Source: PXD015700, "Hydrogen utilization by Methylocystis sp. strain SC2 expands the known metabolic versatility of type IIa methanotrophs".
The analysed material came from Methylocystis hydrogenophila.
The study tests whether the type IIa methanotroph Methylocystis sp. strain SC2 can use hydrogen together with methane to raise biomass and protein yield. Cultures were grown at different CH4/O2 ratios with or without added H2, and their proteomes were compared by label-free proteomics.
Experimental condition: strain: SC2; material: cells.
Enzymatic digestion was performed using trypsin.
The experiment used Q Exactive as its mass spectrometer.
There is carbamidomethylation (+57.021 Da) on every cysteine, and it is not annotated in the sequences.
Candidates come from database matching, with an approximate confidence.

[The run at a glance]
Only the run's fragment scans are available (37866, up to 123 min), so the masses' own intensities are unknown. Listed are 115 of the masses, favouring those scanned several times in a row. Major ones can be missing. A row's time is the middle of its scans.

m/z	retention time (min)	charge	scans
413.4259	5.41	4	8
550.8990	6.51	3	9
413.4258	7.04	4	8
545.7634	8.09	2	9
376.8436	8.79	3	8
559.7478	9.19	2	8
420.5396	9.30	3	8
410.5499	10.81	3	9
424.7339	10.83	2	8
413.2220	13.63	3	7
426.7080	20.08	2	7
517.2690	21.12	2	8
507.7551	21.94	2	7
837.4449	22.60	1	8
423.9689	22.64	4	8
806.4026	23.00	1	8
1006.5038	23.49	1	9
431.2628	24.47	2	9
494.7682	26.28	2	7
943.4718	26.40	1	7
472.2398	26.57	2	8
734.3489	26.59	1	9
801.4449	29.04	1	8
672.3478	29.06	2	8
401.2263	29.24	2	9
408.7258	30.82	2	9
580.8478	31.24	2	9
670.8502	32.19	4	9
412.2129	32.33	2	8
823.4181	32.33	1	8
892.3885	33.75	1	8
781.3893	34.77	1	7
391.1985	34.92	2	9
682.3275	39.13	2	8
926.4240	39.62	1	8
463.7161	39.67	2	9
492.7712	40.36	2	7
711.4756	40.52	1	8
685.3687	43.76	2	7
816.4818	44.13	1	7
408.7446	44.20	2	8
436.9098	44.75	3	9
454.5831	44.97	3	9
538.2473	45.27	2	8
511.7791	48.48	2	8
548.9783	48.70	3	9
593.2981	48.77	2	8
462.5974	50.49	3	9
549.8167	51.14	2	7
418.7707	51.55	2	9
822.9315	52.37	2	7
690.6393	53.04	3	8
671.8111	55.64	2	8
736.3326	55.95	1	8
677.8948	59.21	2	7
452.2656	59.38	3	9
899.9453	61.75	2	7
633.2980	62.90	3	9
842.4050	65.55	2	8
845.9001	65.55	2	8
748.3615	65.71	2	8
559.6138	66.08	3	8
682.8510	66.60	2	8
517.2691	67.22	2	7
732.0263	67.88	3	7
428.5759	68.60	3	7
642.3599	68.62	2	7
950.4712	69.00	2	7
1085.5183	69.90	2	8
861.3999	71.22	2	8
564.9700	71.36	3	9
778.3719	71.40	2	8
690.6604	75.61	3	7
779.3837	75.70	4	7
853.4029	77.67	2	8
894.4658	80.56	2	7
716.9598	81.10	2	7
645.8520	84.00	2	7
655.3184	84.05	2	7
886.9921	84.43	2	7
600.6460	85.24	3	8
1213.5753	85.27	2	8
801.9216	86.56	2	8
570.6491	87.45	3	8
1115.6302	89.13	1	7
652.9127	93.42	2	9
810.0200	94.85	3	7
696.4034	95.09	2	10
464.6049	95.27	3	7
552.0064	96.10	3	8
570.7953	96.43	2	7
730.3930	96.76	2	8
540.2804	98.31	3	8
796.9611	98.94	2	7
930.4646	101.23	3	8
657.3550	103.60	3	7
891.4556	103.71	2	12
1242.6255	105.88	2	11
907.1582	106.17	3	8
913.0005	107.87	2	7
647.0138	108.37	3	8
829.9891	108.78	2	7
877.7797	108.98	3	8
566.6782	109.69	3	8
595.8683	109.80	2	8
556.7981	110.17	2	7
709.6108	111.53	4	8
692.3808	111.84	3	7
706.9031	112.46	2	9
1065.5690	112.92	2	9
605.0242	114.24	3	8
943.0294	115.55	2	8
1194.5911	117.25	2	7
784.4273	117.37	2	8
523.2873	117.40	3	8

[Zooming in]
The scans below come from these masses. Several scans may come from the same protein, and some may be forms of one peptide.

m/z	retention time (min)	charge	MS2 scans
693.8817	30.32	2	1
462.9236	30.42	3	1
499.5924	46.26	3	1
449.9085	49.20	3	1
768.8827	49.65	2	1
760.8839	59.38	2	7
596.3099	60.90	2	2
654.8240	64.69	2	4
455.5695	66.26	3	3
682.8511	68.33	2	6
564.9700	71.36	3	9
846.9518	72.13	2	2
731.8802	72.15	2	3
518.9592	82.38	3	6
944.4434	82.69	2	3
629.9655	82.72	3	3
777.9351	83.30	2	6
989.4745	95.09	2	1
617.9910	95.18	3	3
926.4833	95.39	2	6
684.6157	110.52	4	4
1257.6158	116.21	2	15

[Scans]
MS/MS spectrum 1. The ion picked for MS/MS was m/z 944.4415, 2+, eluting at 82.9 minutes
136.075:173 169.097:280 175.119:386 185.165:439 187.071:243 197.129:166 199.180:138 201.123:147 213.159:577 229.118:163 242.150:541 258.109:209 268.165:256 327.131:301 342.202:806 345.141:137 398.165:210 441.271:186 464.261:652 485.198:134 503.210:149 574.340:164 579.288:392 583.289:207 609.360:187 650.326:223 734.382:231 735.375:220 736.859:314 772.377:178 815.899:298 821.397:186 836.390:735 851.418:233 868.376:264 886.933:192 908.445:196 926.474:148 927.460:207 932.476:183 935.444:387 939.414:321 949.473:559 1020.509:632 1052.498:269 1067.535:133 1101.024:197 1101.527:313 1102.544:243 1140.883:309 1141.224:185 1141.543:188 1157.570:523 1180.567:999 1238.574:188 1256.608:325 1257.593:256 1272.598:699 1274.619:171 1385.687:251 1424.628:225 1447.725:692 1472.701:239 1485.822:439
Top hit: DAASASIDHALGEADAAFR (secure)
Fragment ions:
175.119,y1
187.071,b2
201.123,internal-SI
229.118,internal-ID
242.150,internal-ALG
258.109,b3
327.131,b4-H2O
345.141,b4
398.165,b5-H2O
464.261,y4
485.198,b6-H2O
503.210,b6
579.288,y5
650.326,y6
736.859,y14^2
772.377,y15^2
815.899,y16^2
836.390,y8
851.418,y17^2
868.376,b9
886.933,y18^2
935.444,precursor-H2O^2
939.414,b10
949.473,y9
1020.509,y10
1052.498,b11
1157.570,y11
1238.574,b13
1272.598,y12
1385.687,y13
1424.628,b15
1472.701,y14

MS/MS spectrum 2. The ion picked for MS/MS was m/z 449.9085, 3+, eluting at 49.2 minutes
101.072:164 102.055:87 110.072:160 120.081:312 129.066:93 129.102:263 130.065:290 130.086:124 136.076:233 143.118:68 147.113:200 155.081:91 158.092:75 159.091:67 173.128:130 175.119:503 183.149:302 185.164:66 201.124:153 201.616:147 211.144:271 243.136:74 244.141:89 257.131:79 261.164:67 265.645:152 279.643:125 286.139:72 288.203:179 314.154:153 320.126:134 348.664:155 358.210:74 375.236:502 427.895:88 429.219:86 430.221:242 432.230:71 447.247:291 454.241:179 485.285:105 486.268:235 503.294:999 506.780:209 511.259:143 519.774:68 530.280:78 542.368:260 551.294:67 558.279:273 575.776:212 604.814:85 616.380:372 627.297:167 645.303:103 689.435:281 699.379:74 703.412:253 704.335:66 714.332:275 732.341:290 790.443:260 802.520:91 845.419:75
Top hit: RSWQSSLQSIR (secure)
Fragment ions:
101.072,imm(Q)
158.092,y1-NH3
159.091,imm(W)
173.128,internal-SL-CO
175.119,y1
201.124,internal-SL
244.141,b2
279.643,b4^2
288.203,y2
314.154,b5-H2O^2
358.210,y3-NH3
375.236,y3
430.221,b3
485.285,y4-H2O
486.268,y4-NH3
503.294,y4
530.280,a4
558.279,b4
616.380,y5
627.297,b5-H2O
703.412,y6
714.332,b6-H2O
732.341,b6
790.443,y7
845.419,b7

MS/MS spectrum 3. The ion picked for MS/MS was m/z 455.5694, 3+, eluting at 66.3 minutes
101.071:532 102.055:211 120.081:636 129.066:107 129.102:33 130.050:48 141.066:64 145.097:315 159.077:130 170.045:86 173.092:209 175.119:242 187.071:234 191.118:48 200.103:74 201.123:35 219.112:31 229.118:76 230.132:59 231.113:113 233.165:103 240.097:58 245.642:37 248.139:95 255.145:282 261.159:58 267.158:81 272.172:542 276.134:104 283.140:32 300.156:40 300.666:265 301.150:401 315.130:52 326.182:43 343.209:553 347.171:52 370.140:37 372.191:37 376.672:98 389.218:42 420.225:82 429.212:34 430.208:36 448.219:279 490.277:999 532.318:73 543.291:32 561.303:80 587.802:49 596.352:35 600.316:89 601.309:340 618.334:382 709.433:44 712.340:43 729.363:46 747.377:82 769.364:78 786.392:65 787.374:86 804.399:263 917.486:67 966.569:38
Top hit: TAQFIGEQFAPR (secure)
Fragment ions:
101.071,imm(Q)
102.055,imm(E)
120.081,imm(F)
145.097,a2
159.077,internal-GE-CO
173.092,b2
175.119,y1
187.071,internal-GE
191.118,internal-FA-CO
200.103,internal-AQ
219.112,internal-FA
233.165,internal-FI-CO
245.642,y4^2
248.139,internal-QF-CO
255.145,y2-NH3
261.159,internal-FI
272.172,y2
276.134,internal-QF
283.140,b3-H2O
300.156,internal-IGE
301.150,b3
315.130,internal-GEQ
326.182,y3-NH3
343.209,y3
347.171,internal-AQF
389.218,internal-QFI
420.225,a4
430.208,b4-H2O
448.219,b4
490.277,y4
543.291,b5-H2O
561.303,b5
587.802,y10-H2O^2
600.316,b6-H2O
729.363,b7-H2O
786.392,y7-H2O
787.374,y7-NH3
804.399,y7
917.486,y8

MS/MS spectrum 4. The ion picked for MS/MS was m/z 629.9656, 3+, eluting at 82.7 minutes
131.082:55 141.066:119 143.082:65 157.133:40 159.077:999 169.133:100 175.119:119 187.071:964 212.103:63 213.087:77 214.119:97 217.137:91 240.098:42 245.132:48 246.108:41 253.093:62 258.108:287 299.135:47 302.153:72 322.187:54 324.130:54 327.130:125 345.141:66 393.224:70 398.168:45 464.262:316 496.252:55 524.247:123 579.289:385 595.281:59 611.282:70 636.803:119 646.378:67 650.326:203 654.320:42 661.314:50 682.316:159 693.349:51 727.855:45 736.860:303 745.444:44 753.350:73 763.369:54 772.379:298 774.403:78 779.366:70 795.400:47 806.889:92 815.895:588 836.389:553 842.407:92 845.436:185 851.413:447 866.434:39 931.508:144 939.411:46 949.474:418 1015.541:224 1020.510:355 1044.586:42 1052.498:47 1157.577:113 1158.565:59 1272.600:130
The same neutral mass as scan 1, at another charge and at about the same time. Shared peaks include that scan's y9, y10, y11, y12, y14^2, y15^2, y16^2 and y17^2.
Top hit: DAASASIDHALGEADAAFR (secure)
Fragment ions:
143.082,internal-AA
159.077,a2
175.119,y1
187.071,b2
240.098,b3-H2O
246.108,internal-SAS
253.093,internal-DH
258.108,b3
322.187,y2
324.130,internal-DHA
327.130,b4-H2O
345.141,b4
393.224,y3
398.168,b5-H2O
464.262,y4
579.289,y5
636.803,y12^2
650.326,y6
693.349,y13^2
727.855,y14-H2O^2
736.860,y14^2
763.369,y15-H2O^2
772.379,y15^2
779.366,y7
806.889,y16-H2O^2
815.895,y16^2
836.389,y8
842.407,y17-H2O^2
851.413,y17^2
939.411,b10
949.474,y9
1020.510,y10
1052.498,b11
1157.577,y11
1272.600,y12

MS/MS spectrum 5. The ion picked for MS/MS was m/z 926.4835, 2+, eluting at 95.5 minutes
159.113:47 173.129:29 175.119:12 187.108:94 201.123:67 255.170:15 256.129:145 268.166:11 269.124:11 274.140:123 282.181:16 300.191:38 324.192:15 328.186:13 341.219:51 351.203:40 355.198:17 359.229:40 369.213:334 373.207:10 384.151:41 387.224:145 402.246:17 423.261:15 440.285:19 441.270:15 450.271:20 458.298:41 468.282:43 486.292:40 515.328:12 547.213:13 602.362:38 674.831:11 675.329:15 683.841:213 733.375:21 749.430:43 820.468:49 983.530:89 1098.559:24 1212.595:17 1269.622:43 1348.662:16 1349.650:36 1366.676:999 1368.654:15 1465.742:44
Top hit: SVSLVPGNDYAFSINLR (secure)
Fragment ions:
159.113,a2
173.129,internal-SL-CO
175.119,y1
187.108,b2
201.123,internal-SL
256.129,b3-H2O
269.124,internal-PGN
274.140,b3
282.181,internal-VSL-H2O
300.191,internal-VSL
341.219,internal-INL
359.229,a4
369.213,b4-H2O
384.151,internal-PGND
387.224,b4
402.246,y3
458.298,a5
468.282,b5-H2O
486.292,b5
515.328,y4
547.213,internal-PGNDY
602.362,y5
674.831,y12-H2O^2
675.329,y12-NH3^2
683.841,y12^2
733.375,y13^2
749.430,y6
820.468,y7
983.530,y8
1098.559,y9
1212.595,y10
1269.622,y11
1348.662,y12-H2O
1349.650,y12-NH3
1366.676,y12
1465.742,y13

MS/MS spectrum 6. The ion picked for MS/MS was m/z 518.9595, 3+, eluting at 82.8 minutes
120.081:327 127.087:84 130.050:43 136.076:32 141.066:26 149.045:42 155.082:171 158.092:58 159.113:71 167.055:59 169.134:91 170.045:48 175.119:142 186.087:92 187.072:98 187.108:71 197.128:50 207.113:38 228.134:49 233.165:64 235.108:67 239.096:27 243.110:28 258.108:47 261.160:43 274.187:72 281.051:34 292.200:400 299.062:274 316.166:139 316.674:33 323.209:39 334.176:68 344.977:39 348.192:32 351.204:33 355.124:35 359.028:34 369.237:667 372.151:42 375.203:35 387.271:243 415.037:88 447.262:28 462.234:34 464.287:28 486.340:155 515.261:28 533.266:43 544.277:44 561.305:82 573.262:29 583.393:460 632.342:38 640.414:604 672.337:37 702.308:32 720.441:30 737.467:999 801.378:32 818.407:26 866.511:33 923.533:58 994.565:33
Top hit: VSFLNAGEPGPVLVR (secure)
Fragment ions:
120.081,imm(F)
127.087,internal-PG-CO
155.082,internal-PG
158.092,y1-NH3
159.113,a2
169.134,internal-PV-CO
175.119,y1
186.087,internal-NA
187.072,internal-GE
187.108,b2
197.128,internal-PV
207.113,internal-SF-CO
228.134,internal-LN
233.165,internal-FL-CO
235.108,internal-SF
243.110,internal-NAG
258.108,internal-AGE
261.160,internal-FL
274.187,y2
292.200,y5^2
316.166,b3-H2O
334.176,b3
348.192,internal-SFL
351.204,internal-PGPV
369.237,y7^2
372.151,internal-NAGE
375.203,internal-FLN
387.271,y3
447.262,b4
462.234,internal-SFLN
464.287,internal-PGPVL
486.340,y4
544.277,b5-NH3
561.305,b5
583.393,y5
632.342,b6
640.414,y6
672.337,b7-NH3
720.441,y7-NH3
737.467,y7
801.378,b8-NH3
818.407,b8
866.511,y8
923.533,y9
994.565,y10

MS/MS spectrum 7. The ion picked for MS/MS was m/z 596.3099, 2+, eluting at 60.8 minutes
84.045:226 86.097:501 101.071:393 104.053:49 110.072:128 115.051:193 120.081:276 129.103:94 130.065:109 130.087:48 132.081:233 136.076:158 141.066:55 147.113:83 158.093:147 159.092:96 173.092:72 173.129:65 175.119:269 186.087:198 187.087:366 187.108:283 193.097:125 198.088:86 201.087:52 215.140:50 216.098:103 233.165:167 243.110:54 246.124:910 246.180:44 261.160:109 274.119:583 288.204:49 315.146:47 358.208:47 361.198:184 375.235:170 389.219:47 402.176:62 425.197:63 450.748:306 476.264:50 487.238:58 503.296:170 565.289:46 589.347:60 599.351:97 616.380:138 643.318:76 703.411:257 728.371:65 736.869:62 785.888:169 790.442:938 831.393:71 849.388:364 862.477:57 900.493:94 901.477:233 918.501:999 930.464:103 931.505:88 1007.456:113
Compared with scan 2, the neutral mass is about 156.10 Da lighter. Shared peaks include scan 2's y1, y2, y3, y4, y5, y6 and y7. Shifted by that mass: scan 2's b3 to 274.119 (b2 here), b4 to 402.176 (b3 here).
Top hit: SWQSSLQSIR (secure)
Fragment ions:
84.045,imm(Q-NH3)
86.097,imm(L/I)
101.071,imm(Q)
158.093,y1-NH3
159.092,imm(W)
175.119,y1
198.088,internal-QS-H2O
216.098,internal-QS
246.124,a2
274.119,b2
288.204,y2
315.146,internal-WQ
358.208,y3-NH3
375.235,y3
402.176,b3
450.748,y8-H2O^2
503.296,y4
599.351,y5-NH3
616.380,y5
703.411,y6
790.442,y7
900.493,y8-H2O
901.477,y8-NH3
918.501,y8

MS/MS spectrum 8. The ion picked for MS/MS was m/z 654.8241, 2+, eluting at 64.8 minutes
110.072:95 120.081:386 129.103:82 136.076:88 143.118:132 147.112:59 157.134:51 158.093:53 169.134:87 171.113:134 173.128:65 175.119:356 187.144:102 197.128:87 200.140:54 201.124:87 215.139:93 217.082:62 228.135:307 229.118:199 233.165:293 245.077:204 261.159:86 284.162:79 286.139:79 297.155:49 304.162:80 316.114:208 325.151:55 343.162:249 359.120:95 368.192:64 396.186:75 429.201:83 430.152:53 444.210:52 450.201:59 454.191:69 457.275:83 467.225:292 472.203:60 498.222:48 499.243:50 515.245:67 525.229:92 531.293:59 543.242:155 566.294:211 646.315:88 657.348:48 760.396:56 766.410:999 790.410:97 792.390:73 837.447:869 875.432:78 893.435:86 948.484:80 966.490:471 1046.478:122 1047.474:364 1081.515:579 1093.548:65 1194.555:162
Top hit: GGLDEAISVYER (secure)
Fragment ions:
136.076,imm(Y)
143.118,internal-GL-CO
158.093,y1-NH3
171.113,internal-GL
173.128,internal-IS-CO
175.119,y1
200.140,a3
201.124,internal-IS
217.082,internal-DE-CO
228.135,b3
229.118,internal-LD
245.077,internal-DE
286.139,internal-GLD
304.162,y2
316.114,internal-DEA
325.151,b4-H2O
343.162,b4
429.201,internal-LDEA
444.210,a5
450.201,y3-NH3
454.191,b5-H2O
467.225,y3
472.203,b5
515.245,a6
525.229,b6-H2O
543.242,b6
566.294,y4
646.315,precursor-NH3^2
766.410,y6
837.447,y7
948.484,y8-H2O
966.490,y8
1081.515,y9

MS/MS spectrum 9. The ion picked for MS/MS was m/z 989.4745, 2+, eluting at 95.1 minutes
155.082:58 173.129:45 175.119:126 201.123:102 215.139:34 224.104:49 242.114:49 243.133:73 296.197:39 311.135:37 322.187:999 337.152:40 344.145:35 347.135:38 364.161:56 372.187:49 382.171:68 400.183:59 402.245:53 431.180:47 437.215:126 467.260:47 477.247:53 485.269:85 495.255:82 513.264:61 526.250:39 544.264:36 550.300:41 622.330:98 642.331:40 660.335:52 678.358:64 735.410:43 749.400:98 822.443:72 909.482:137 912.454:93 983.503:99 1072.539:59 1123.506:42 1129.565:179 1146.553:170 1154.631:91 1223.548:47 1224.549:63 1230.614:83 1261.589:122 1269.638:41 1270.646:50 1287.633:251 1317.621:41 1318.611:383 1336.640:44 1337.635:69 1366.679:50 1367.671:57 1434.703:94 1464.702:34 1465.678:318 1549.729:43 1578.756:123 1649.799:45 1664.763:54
Top hit: LSLDDFGTGYSSLGYLNR (probable)
Fragment ions:
173.129,a2
175.119,y1
201.123,b2
296.197,b3-H2O
344.145,internal-LDD
402.245,y3
431.180,internal-SLDD
526.250,b5-H2O
544.264,b5
622.330,y5
735.410,y6
822.443,y7
909.482,y8
1072.539,y9
1129.565,y10
1230.614,y11
1287.633,y12
1434.703,y13
1549.729,y14
1664.763,y15

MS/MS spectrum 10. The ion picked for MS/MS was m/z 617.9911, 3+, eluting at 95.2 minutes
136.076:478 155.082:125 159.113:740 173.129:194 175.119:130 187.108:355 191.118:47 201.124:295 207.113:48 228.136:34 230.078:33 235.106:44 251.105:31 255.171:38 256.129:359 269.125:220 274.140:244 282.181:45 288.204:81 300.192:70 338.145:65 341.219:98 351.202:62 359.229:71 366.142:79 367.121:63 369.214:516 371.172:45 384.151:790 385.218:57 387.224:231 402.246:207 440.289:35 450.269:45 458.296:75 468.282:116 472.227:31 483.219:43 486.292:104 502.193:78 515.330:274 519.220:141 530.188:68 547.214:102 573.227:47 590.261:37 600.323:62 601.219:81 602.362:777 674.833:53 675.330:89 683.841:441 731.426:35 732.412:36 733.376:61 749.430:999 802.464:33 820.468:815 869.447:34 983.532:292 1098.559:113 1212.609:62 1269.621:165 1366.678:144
Same neutral mass as scan 5, at another charge and at about the same time. Shared peaks include scan 5's y7, y8, y9, y10, y11, y12, y12^2 and y13^2.
Top hit: SVSLVPGNDYAFSINLR (secure)
Fragment ions:
136.076,imm(Y)
155.082,internal-PG
159.113,a2
173.129,internal-SL-CO
175.119,y1
187.108,b2
201.124,internal-SL
207.113,internal-YA-CO
228.136,internal-IN
230.078,internal-ND
235.106,internal-YA
256.129,b3-H2O
269.125,internal-PGN
274.140,b3
282.181,internal-VSL-H2O
288.204,y2
300.192,internal-VSL
341.219,internal-INL
359.229,a4
369.214,b4-H2O
384.151,internal-PGND
385.218,y3-NH3
387.224,b4
402.246,y3
458.296,a5
468.282,b5-H2O
486.292,b5
515.330,y4
547.214,internal-PGNDY
602.362,y5
674.833,y12-H2O^2
675.330,y12-NH3^2
683.841,y12^2
731.426,y6-H2O
733.376,y13^2
749.430,y6
802.464,y7-H2O
820.468,y7
983.532,y8
1098.559,y9
1212.609,y10
1269.621,y11
1366.678,y12

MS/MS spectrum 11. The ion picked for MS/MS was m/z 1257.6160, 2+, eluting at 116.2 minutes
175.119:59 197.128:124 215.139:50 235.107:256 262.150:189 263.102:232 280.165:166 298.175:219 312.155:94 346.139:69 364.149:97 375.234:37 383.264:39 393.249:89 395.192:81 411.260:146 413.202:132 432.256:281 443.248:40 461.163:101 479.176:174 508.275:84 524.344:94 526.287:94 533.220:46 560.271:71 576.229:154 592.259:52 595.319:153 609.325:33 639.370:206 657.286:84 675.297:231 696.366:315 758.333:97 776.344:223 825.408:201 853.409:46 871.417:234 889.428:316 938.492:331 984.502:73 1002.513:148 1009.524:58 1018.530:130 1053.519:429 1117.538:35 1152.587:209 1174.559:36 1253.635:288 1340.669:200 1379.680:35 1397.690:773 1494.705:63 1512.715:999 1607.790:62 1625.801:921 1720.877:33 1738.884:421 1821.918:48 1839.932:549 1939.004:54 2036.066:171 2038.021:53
Top hit: DFTDPVTLLDGSTVDLETYGISR (secure)
Fragment ions:
175.119,y1
197.128,internal-PV
215.139,internal-TL
235.107,a2
262.150,y2
263.102,b2
280.165,internal-PVT-H2O
298.175,internal-PVT
312.155,internal-DPV
346.139,b3-H2O
364.149,b3
375.234,y3
411.260,internal-PVTL
413.202,internal-TDPV
432.256,y4
443.248,internal-TLLD
461.163,b4-H2O
479.176,b4
524.344,internal-PVTLL
576.229,b5
595.319,y5
639.370,internal-PVTLLD
657.286,b6-H2O
675.297,b6
696.366,y6
758.333,b7-H2O
776.344,b7
825.408,y7
871.417,b8-H2O
889.428,b8
938.492,y8
984.502,b9-H2O
1002.513,b9
1009.524,y19-H2O^2
1018.530,y19^2
1053.519,y9
1117.538,b10
1152.587,y10
1174.559,b11
1253.635,y11
1340.669,y12
1379.680,y13-H2O
1397.690,y13
1494.705,y14-H2O
1512.715,y14
1607.790,y15-H2O
1625.801,y15
1720.877,y16-H2O
1738.884,y16
1821.918,y17-H2O
1839.932,y17
1939.004,y18
2036.066,y19

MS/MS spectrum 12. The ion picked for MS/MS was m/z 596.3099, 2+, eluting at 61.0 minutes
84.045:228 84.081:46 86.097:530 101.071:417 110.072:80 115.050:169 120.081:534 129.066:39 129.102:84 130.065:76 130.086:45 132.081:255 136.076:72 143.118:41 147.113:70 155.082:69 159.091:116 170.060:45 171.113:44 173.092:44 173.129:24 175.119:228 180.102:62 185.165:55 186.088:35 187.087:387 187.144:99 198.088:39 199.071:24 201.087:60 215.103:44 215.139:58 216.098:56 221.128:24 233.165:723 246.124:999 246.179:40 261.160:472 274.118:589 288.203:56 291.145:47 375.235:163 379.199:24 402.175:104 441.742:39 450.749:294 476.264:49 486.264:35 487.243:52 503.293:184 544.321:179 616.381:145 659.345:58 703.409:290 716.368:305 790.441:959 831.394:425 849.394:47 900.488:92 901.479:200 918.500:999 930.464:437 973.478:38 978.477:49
Same precursor as scan 7 and at about the same time. Recurring here: that scan's y1, y2, y3, y4, y5, y6, y7 and y8.
Top hit: SWQSSLQSIR (secure)
Fragment ions:
84.045,imm(Q-NH3)
86.097,imm(L/I)
101.071,imm(Q)
159.091,imm(W)
175.119,y1
198.088,internal-QS-H2O
216.098,internal-QS
246.124,a2
274.118,b2
288.203,y2
375.235,y3
402.175,b3
450.749,y8-H2O^2
486.264,y4-NH3
503.293,y4
616.381,y5
703.409,y6
790.441,y7
900.488,y8-H2O
901.479,y8-NH3
918.500,y8

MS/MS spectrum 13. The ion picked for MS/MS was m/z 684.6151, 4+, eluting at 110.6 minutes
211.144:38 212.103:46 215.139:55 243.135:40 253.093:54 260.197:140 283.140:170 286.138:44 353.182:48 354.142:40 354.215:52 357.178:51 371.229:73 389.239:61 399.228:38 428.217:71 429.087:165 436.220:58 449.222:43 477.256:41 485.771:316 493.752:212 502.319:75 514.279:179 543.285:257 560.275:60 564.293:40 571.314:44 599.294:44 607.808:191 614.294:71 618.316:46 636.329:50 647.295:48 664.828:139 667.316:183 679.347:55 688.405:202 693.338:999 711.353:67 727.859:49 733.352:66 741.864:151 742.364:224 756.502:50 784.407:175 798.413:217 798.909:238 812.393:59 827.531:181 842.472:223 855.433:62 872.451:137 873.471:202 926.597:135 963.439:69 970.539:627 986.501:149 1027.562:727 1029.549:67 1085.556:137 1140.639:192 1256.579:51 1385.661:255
Top hit: WHVHAQINVEGGGPIIGPGQWIEIK (secure)
Fragment ions:
211.144,internal-PI
212.103,internal-GGP
215.139,internal-IE-CO
243.135,internal-IE
260.197,y2
283.140,internal-PGQ
286.138,internal-VEG
371.229,y3-H2O
389.239,y3
428.217,b7-NH3^2
477.256,y8-NH3^2
485.771,y8^2
493.752,b8^2
502.319,y4
514.279,y9^2
543.285,b9^2
560.275,b4
599.294,b10-NH3^2
607.808,b10^2
636.329,b11^2
664.828,b12^2
688.405,y5
693.338,b13^2
733.352,b14-NH3^2
741.864,b14^2
742.364,b14^2 isotope
798.413,b15^2
798.909,b15^2 isotope
855.433,b7-NH3
872.451,b7
873.471,y7
970.539,y8
986.501,b8
1027.562,y9
1085.556,b9
1140.639,y10
1385.661,b13

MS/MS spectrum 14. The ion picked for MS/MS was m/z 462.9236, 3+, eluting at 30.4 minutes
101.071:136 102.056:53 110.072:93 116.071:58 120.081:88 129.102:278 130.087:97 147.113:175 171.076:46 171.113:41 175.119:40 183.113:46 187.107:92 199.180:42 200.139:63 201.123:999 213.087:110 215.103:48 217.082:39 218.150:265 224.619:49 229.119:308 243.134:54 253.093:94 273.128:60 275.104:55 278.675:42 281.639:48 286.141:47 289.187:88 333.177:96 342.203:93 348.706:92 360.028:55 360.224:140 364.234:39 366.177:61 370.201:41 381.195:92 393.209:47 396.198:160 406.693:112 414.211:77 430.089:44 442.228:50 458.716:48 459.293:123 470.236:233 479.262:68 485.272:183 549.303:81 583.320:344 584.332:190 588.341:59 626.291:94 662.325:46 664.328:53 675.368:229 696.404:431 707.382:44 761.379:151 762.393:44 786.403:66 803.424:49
Top hit: AKVDAVQSEVAAAK (secure)
Fragment ions:
101.071,imm(Q)
102.056,imm(E)
129.102,y1-H2O
130.087,y1-NH3
147.113,y1
183.113,b2-NH3
200.139,b2
201.123,y2-NH3
218.150,y2
286.141,internal-VDA
289.187,y3
360.224,y4
393.209,y8-H2O^2
459.293,y5
485.272,b5
588.341,y6
675.368,y7
786.403,y8-NH3
803.424,y8

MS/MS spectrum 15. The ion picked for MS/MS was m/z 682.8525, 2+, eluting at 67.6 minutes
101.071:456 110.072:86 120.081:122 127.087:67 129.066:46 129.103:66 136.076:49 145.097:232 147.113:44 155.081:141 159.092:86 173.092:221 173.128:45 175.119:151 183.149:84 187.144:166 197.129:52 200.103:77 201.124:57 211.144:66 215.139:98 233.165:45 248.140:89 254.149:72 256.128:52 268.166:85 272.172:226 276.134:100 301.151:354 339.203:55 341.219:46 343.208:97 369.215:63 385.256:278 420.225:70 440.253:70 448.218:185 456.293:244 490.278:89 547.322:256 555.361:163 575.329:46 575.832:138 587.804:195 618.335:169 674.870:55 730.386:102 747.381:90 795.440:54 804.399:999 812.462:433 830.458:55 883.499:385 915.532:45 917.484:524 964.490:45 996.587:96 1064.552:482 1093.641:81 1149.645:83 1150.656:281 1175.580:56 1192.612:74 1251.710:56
The same neutral mass as scan 3, at another charge. Recurring here: that scan's b3, b4, y1, y2, y3, y4, y7 and y8.
Top hit: TAQFIGEQFAPR (secure)
Fragment ions:
101.071,imm(Q)
120.081,imm(F)
145.097,a2
155.081,b2-H2O
173.092,b2
175.119,y1
200.103,internal-AQ
248.140,internal-QF-CO
272.172,y2
276.134,internal-QF
301.151,b3
343.208,y3
420.225,a4
448.218,b4
490.278,y4
587.804,y10-H2O^2
804.399,y7
917.484,y8
1064.552,y9
1175.580,y10-NH3
1192.612,y10

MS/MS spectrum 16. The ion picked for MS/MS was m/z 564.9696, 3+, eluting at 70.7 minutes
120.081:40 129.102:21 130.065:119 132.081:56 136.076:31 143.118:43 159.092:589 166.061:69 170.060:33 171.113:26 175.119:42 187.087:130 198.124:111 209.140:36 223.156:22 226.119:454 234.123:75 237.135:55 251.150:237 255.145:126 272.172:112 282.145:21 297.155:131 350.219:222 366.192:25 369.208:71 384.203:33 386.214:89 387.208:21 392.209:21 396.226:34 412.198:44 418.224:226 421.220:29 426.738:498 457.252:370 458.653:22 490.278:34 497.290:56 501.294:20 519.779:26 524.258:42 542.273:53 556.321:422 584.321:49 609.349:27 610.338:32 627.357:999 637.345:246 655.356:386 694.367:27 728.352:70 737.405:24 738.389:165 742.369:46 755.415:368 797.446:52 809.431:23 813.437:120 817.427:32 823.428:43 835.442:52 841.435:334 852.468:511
Top hit: IHVFSAWPQAVANPR (secure)
Fragment ions:
120.081,imm(F)
143.118,internal-AV-CO
159.092,imm(W)
171.113,internal-AV
175.119,y1
198.124,internal-PQ-CO
209.140,internal-HV-CO
223.156,a2
226.119,internal-PQ
237.135,internal-HV
251.150,b2
255.145,y2-NH3
272.172,y2
297.155,internal-PQA
350.219,b3
384.203,internal-HVF
386.214,y3
396.226,internal-PQAV
412.198,internal-WPQ
418.224,y8-NH3^2
421.220,b7^2
426.738,y8^2
457.252,y4
497.290,b4
519.779,y9^2
556.321,y5
584.321,b5
627.357,y6
637.345,b6-H2O
655.356,b6
738.389,y7-NH3
755.415,y7
813.437,a7
823.428,b7-H2O
835.442,y8-NH3
841.435,b7
852.468,y8

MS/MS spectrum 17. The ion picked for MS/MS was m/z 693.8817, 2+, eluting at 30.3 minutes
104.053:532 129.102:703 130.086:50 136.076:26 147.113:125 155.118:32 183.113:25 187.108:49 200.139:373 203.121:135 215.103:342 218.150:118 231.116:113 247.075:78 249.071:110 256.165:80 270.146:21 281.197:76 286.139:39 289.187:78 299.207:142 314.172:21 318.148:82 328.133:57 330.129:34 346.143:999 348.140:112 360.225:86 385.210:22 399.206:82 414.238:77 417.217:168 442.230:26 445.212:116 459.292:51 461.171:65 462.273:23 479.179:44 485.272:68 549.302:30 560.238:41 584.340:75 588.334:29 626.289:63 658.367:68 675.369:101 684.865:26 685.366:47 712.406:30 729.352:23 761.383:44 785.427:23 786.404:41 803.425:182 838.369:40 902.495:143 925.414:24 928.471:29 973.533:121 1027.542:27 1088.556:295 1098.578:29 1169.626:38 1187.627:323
The same neutral mass as scan 14, in a different charge state and at about the same time. Shared peaks include scan 14's y1, y2, y3, y4, y5, y6, y7 and y8.
Top hit: AKVDAVQSEVAAAK (secure)
Fragment ions:
129.102,y1-H2O
130.086,y1-NH3
147.113,y1
183.113,b2-NH3
200.139,b2
218.150,y2
281.197,b3-H2O
286.139,internal-VDA
289.187,y3
299.207,b3
360.225,y4
385.210,internal-VDAV
414.238,b4
459.292,y5
485.272,b5
584.340,b6
588.334,y6
658.367,y13^2
675.369,y7
685.366,precursor-NH3^2
712.406,b7
786.404,y8-NH3
803.425,y8
902.495,y9
928.471,b9
973.533,y10
1027.542,b10
1088.556,y11
1098.578,b11
1169.626,b12
1187.627,y12

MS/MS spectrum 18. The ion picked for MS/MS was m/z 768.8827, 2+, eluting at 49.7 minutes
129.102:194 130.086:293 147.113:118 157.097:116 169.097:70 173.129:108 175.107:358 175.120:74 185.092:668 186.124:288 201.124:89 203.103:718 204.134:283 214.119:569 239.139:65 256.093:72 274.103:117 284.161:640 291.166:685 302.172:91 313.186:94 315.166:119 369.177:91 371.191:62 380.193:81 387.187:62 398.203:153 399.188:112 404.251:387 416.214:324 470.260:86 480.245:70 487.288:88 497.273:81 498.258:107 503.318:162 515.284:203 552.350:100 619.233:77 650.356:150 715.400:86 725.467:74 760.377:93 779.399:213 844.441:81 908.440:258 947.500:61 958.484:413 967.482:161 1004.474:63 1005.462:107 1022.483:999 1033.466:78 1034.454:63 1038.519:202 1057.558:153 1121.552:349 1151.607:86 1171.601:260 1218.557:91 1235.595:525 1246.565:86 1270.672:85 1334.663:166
Top hit: TTVNVNEEM(ox)VLSGK (secure)
Fragment ions:
129.102,y1-H2O
130.086,y1-NH3
147.113,y1
173.129,internal-TV-CO
175.107,a2
185.092,b2-H2O
186.124,y2-H2O
201.124,internal-TV
203.103,b2
204.134,y2
214.119,internal-VN
284.161,b3-H2O
291.166,y3
302.172,b3
313.186,internal-VNV
315.166,internal-TVN
398.203,b4-H2O
399.188,b4-NH3
404.251,y4
416.214,b4
487.288,a5
497.273,b5-H2O
498.258,b5-NH3
503.318,y5
515.284,b5
650.356,y6
715.400,y7-CH4SO
760.377,precursor-NH3^2
779.399,y7
844.441,y8-CH4SO
908.440,y8
958.484,y9-CH4SO
1004.474,y9-H2O
1005.462,y9-NH3
1022.483,y9
1034.454,b9
1057.558,y10-CH4SO
1121.552,y10
1171.601,y11-CH4SO
1218.557,y11-NH3
1235.595,y11
1270.672,y12-CH4SO
1334.663,y12
Likely also present: DGTLLASYTTRPDK (2+), giving b3 274.103, b4 387.187, y8 967.482, y9 1038.519, y10 1151.607

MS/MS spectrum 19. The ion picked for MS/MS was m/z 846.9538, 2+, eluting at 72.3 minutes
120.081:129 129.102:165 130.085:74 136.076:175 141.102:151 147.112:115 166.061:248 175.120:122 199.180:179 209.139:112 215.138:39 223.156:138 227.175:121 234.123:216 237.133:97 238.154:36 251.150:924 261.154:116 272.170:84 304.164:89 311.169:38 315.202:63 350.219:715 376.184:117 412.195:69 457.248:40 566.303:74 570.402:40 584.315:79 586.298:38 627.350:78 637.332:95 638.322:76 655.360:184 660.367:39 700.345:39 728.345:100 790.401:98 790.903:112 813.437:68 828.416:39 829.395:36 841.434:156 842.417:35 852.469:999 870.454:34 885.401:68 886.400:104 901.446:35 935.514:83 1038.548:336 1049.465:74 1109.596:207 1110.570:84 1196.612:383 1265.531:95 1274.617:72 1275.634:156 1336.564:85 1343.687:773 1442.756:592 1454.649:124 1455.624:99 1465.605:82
Same neutral mass as scan 16, in a different charge state, but 2 min later. Recurring here: that scan's b5, b6, b7, y1, y2, y4, y6 and y8.
Top hit: IHVFSAWPQAVANPR (secure)
Fragment ions:
120.081,imm(F)
175.120,y1
209.139,internal-HV-CO
223.156,a2
237.133,internal-HV
251.150,b2
272.170,y2
350.219,b3
412.195,internal-WPQ
457.248,y4
566.303,b5-H2O
584.315,b5
627.350,y6
655.360,b6
790.401,y14^2
790.903,y14^2 isotope
813.437,a7
841.434,b7
852.469,y8
1038.548,y9
1109.596,y10
1196.612,y11
1343.687,y12
1442.756,y13

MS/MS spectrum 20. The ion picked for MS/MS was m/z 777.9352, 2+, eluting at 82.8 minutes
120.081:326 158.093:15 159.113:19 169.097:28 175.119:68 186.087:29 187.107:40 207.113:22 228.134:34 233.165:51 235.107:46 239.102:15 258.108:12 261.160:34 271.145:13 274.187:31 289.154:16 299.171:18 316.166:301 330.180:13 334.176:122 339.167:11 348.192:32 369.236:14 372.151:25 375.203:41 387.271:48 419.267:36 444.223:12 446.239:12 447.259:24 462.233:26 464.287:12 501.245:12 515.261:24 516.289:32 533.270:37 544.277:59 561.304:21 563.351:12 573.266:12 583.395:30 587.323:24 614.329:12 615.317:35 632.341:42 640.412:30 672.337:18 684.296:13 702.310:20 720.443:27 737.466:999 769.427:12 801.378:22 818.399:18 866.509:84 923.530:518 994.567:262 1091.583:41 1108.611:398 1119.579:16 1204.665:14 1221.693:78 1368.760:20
Same neutral mass as scan 6, in a different charge state and at about the same time. Shared peaks include scan 6's y3, y5, y6, y7, y7^2, y8, y9 and y10.
Top hit: VSFLNAGEPGPVLVR (secure)
Fragment ions:
120.081,imm(F)
158.093,y1-NH3
159.113,a2
169.097,b2-H2O
175.119,y1
186.087,internal-NA
187.107,b2
207.113,internal-SF-CO
228.134,internal-LN
233.165,internal-FL-CO
235.107,internal-SF
258.108,internal-AGE
261.160,internal-FL
274.187,y2
299.171,internal-LNA
316.166,b3-H2O
330.180,internal-SFL-H2O
334.176,b3
348.192,internal-SFL
369.236,y7^2
372.151,internal-NAGE
375.203,internal-FLN
387.271,y3
419.267,a4
446.239,internal-FLNA
447.259,b4
462.233,internal-SFLN
464.287,internal-PGPVL
544.277,b5-NH3
561.304,b5
563.351,internal-PGPVLV
583.395,y5
614.329,b6-H2O
615.317,b6-NH3
632.341,b6
640.412,y6
672.337,b7-NH3
720.443,y7-NH3
737.466,y7
769.427,precursor-NH3^2
801.378,b8-NH3
818.399,b8
866.509,y8
923.530,y9
994.567,y10
1091.583,y11-NH3
1108.611,y11
1204.665,y12-NH3
1221.693,y12
1368.760,y13

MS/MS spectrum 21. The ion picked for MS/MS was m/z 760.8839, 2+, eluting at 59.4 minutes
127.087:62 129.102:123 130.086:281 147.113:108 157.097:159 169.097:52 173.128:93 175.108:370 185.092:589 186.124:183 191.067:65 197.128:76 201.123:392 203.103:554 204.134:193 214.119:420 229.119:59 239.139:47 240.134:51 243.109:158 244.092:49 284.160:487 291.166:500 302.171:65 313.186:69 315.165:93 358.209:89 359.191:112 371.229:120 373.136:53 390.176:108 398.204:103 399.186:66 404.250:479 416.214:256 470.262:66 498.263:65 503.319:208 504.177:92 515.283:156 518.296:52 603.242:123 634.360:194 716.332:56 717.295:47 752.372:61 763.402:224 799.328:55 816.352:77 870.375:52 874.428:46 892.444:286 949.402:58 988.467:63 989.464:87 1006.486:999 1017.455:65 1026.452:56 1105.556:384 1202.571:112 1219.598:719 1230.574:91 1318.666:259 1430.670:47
Compared with scan 18, the neutral mass is about 16.00 Da lighter. Recurring here: that scan's b3, b4, b5, y1, y2, y3, y4 and y5. Shifted by that mass: that scan's y6 to 634.360, y7 to 763.402, y8 to 892.444, y9 to 1006.486, y10 to 1105.556.
Top hit: TTVNVNEEMVLSGK (secure)
Fragment ions:
129.102,y1-H2O
130.086,y1-NH3
147.113,y1
173.128,internal-TV-CO
175.108,a2
185.092,b2-H2O
186.124,y2-H2O
201.123,internal-TV
203.103,b2
204.134,y2
214.119,internal-VN
244.092,internal-NE
284.160,b3-H2O
291.166,y3
302.171,b3
313.186,internal-VNV
315.165,internal-TVN
373.136,internal-NEE
398.204,b4-H2O
399.186,b4-NH3
404.250,y4
416.214,b4
503.319,y5
504.177,internal-NEEM
515.283,b5
634.360,y6
752.372,precursor-NH3^2
763.402,y7
874.428,y8-H2O
892.444,y8
989.464,y9-NH3
1006.486,y9
1105.556,y10
1202.571,y11-NH3
1219.598,y11
1318.666,y12

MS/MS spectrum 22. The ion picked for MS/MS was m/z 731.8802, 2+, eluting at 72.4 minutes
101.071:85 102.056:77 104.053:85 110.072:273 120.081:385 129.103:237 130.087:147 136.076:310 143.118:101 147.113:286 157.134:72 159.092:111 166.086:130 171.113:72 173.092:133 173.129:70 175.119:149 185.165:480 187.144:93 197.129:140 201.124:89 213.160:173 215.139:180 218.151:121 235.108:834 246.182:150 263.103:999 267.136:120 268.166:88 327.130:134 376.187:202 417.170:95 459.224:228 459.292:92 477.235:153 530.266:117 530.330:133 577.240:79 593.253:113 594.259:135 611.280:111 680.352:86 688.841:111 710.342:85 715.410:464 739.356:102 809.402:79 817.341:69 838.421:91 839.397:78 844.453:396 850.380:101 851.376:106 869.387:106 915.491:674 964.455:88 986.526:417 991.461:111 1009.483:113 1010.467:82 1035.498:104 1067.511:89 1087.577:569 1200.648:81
Top hit: DFLTAAEGQANVVK (secure)
Fragment ions:
101.071,imm(Q)
102.056,imm(E)
120.081,imm(F)
129.103,y1-H2O
130.087,y1-NH3
147.113,y1
173.092,internal-TA
187.144,internal-LT-CO
197.129,internal-LT-H2O
215.139,internal-LT
235.108,a2
246.182,y2
263.103,b2
376.187,b3
459.224,b4-H2O
459.292,y4
477.235,b4
530.266,b5-H2O
530.330,y5
715.410,y7
844.453,y8
915.491,y9
986.526,y10
1087.577,y11
1200.648,y12

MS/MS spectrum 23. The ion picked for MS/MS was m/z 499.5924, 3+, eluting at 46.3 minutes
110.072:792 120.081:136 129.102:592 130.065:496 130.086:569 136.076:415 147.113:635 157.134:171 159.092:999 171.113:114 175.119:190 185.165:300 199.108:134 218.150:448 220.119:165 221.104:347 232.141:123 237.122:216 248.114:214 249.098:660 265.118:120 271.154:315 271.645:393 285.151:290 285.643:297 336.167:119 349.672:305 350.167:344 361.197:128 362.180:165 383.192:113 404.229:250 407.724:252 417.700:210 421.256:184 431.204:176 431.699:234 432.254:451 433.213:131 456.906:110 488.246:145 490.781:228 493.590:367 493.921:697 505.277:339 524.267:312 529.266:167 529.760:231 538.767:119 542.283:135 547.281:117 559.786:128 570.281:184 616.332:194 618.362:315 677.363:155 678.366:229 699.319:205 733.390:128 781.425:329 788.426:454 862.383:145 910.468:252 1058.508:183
Top hit: QHLAHEYLTWAK (secure)
Fragment ions:
110.072,imm(H)
129.102,y1-H2O
130.086,y1-NH3
136.076,imm(Y)
147.113,y1
159.092,imm(W)
218.150,y2
248.114,b2-H2O
249.098,b2-NH3
285.151,b5-H2O^2
285.643,b5-NH3^2
349.672,b6-H2O^2
350.167,b6-NH3^2
361.197,b3-H2O
362.180,b3-NH3
404.229,y3
431.204,b7-H2O^2
431.699,b7-NH3^2
456.906,y11^3
488.246,y4-NH3
493.590,precursor-H2O^3
493.921,precursor-NH3^3
505.277,y4
524.267,y8^2
538.767,b9-NH3^2
547.281,b9^2
559.786,y9^2
570.281,b5-NH3
616.332,y10^2
618.362,y5
699.319,b6-NH3
781.425,y6
862.383,b7-NH3
910.468,y7

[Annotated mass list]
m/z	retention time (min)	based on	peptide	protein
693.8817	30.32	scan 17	AKVDAVQSEVAAAK	Uncharacterized protein (A0A3G8M8U9)
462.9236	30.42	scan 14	AKVDAVQSEVAAAK	Uncharacterized protein (A0A3G8M8U9)
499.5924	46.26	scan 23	QHLAHEYLTWAK	Uncharacterized protein (A0A3G8M8U9)
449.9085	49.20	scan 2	RSWQSSLQSIR	Uncharacterized protein (A0A3G8M8U9)
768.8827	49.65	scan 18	TTVNVNEEM(ox)VLSGK	Methane monooxygenase/ammonia monooxygenase subunit B (A0ABX6EKH0)
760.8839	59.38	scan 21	TTVNVNEEMVLSGK	Methane monooxygenase/ammonia monooxygenase subunit B (A0ABX6EKH0)
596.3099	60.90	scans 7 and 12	SWQSSLQSIR	Uncharacterized protein (A0A3G8M8U9)
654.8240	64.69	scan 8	GGLDEAISVYER	Uncharacterized protein (A0A3G8M8U9)
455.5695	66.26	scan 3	TAQFIGEQFAPR	a variant or close relative of Methane monooxygenase/ammonia monooxygenase subunit B (A0ABX6EKH0)
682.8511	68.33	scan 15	TAQFIGEQFAPR	a variant or close relative of Methane monooxygenase/ammonia monooxygenase subunit B (A0ABX6EKH0)
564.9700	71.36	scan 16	IHVFSAWPQAVANPR	Methane monooxygenase/ammonia monooxygenase subunit B (A0ABX6EKH0)
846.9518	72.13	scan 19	IHVFSAWPQAVANPR	Methane monooxygenase/ammonia monooxygenase subunit B (A0ABX6EKH0)
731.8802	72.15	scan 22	DFLTAAEGQANVVK	Uncharacterized protein (A0A3G8M8U9)
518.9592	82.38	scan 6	VSFLNAGEPGPVLVR	Methane monooxygenase/ammonia monooxygenase subunit B (A0ABX6EKH0)
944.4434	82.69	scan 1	DAASASIDHALGEADAAFR	Uncharacterized protein (A0A3G8M8U9)
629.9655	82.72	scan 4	DAASASIDHALGEADAAFR	Uncharacterized protein (A0A3G8M8U9)
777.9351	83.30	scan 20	VSFLNAGEPGPVLVR	Methane monooxygenase/ammonia monooxygenase subunit B (A0ABX6EKH0)
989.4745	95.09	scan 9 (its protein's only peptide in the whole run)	LSLDDFGTGYSSLGYLNR	EAL domain-containing protein (A0A3G8M2M6) (rests on one peptide)
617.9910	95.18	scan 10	SVSLVPGNDYAFSINLR	Methane monooxygenase/ammonia monooxygenase subunit B (A0ABX6EKH0)
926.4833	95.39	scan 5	SVSLVPGNDYAFSINLR	Methane monooxygenase/ammonia monooxygenase subunit B (A0ABX6EKH0)
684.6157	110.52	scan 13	WHVHAQINVEGGGPIIGPGQWIEIK	a variant or close relative of Methane monooxygenase/ammonia monooxygenase subunit B (A0ABX6EKH0)
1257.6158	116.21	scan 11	DFTDPVTLLDGSTVDLETYGISR	Methane monooxygenase/ammonia monooxygenase subunit B (A0ABX6EKH0)

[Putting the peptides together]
- Scans 1, 2, 4, 7, 8, 12, 14, 17, 22 and 23: 7 peptides of Uncharacterized protein (EHO51_17780, A0A3G8M8U9, Methylocystis rosea). These scans cover residues 4-15, 56-69, 92-105, 117-146 and 175-186 of its 199 residues.
- Scans 3, 5, 6, 10, 11, 13, 15, 16, 18, 19, 20 and 21: 7 peptides of Methane monooxygenase/ammonia monooxygenase subunit B (F7D13_05015, A0ABX6EKH0, Methylocystis rosea) or of its close relatives.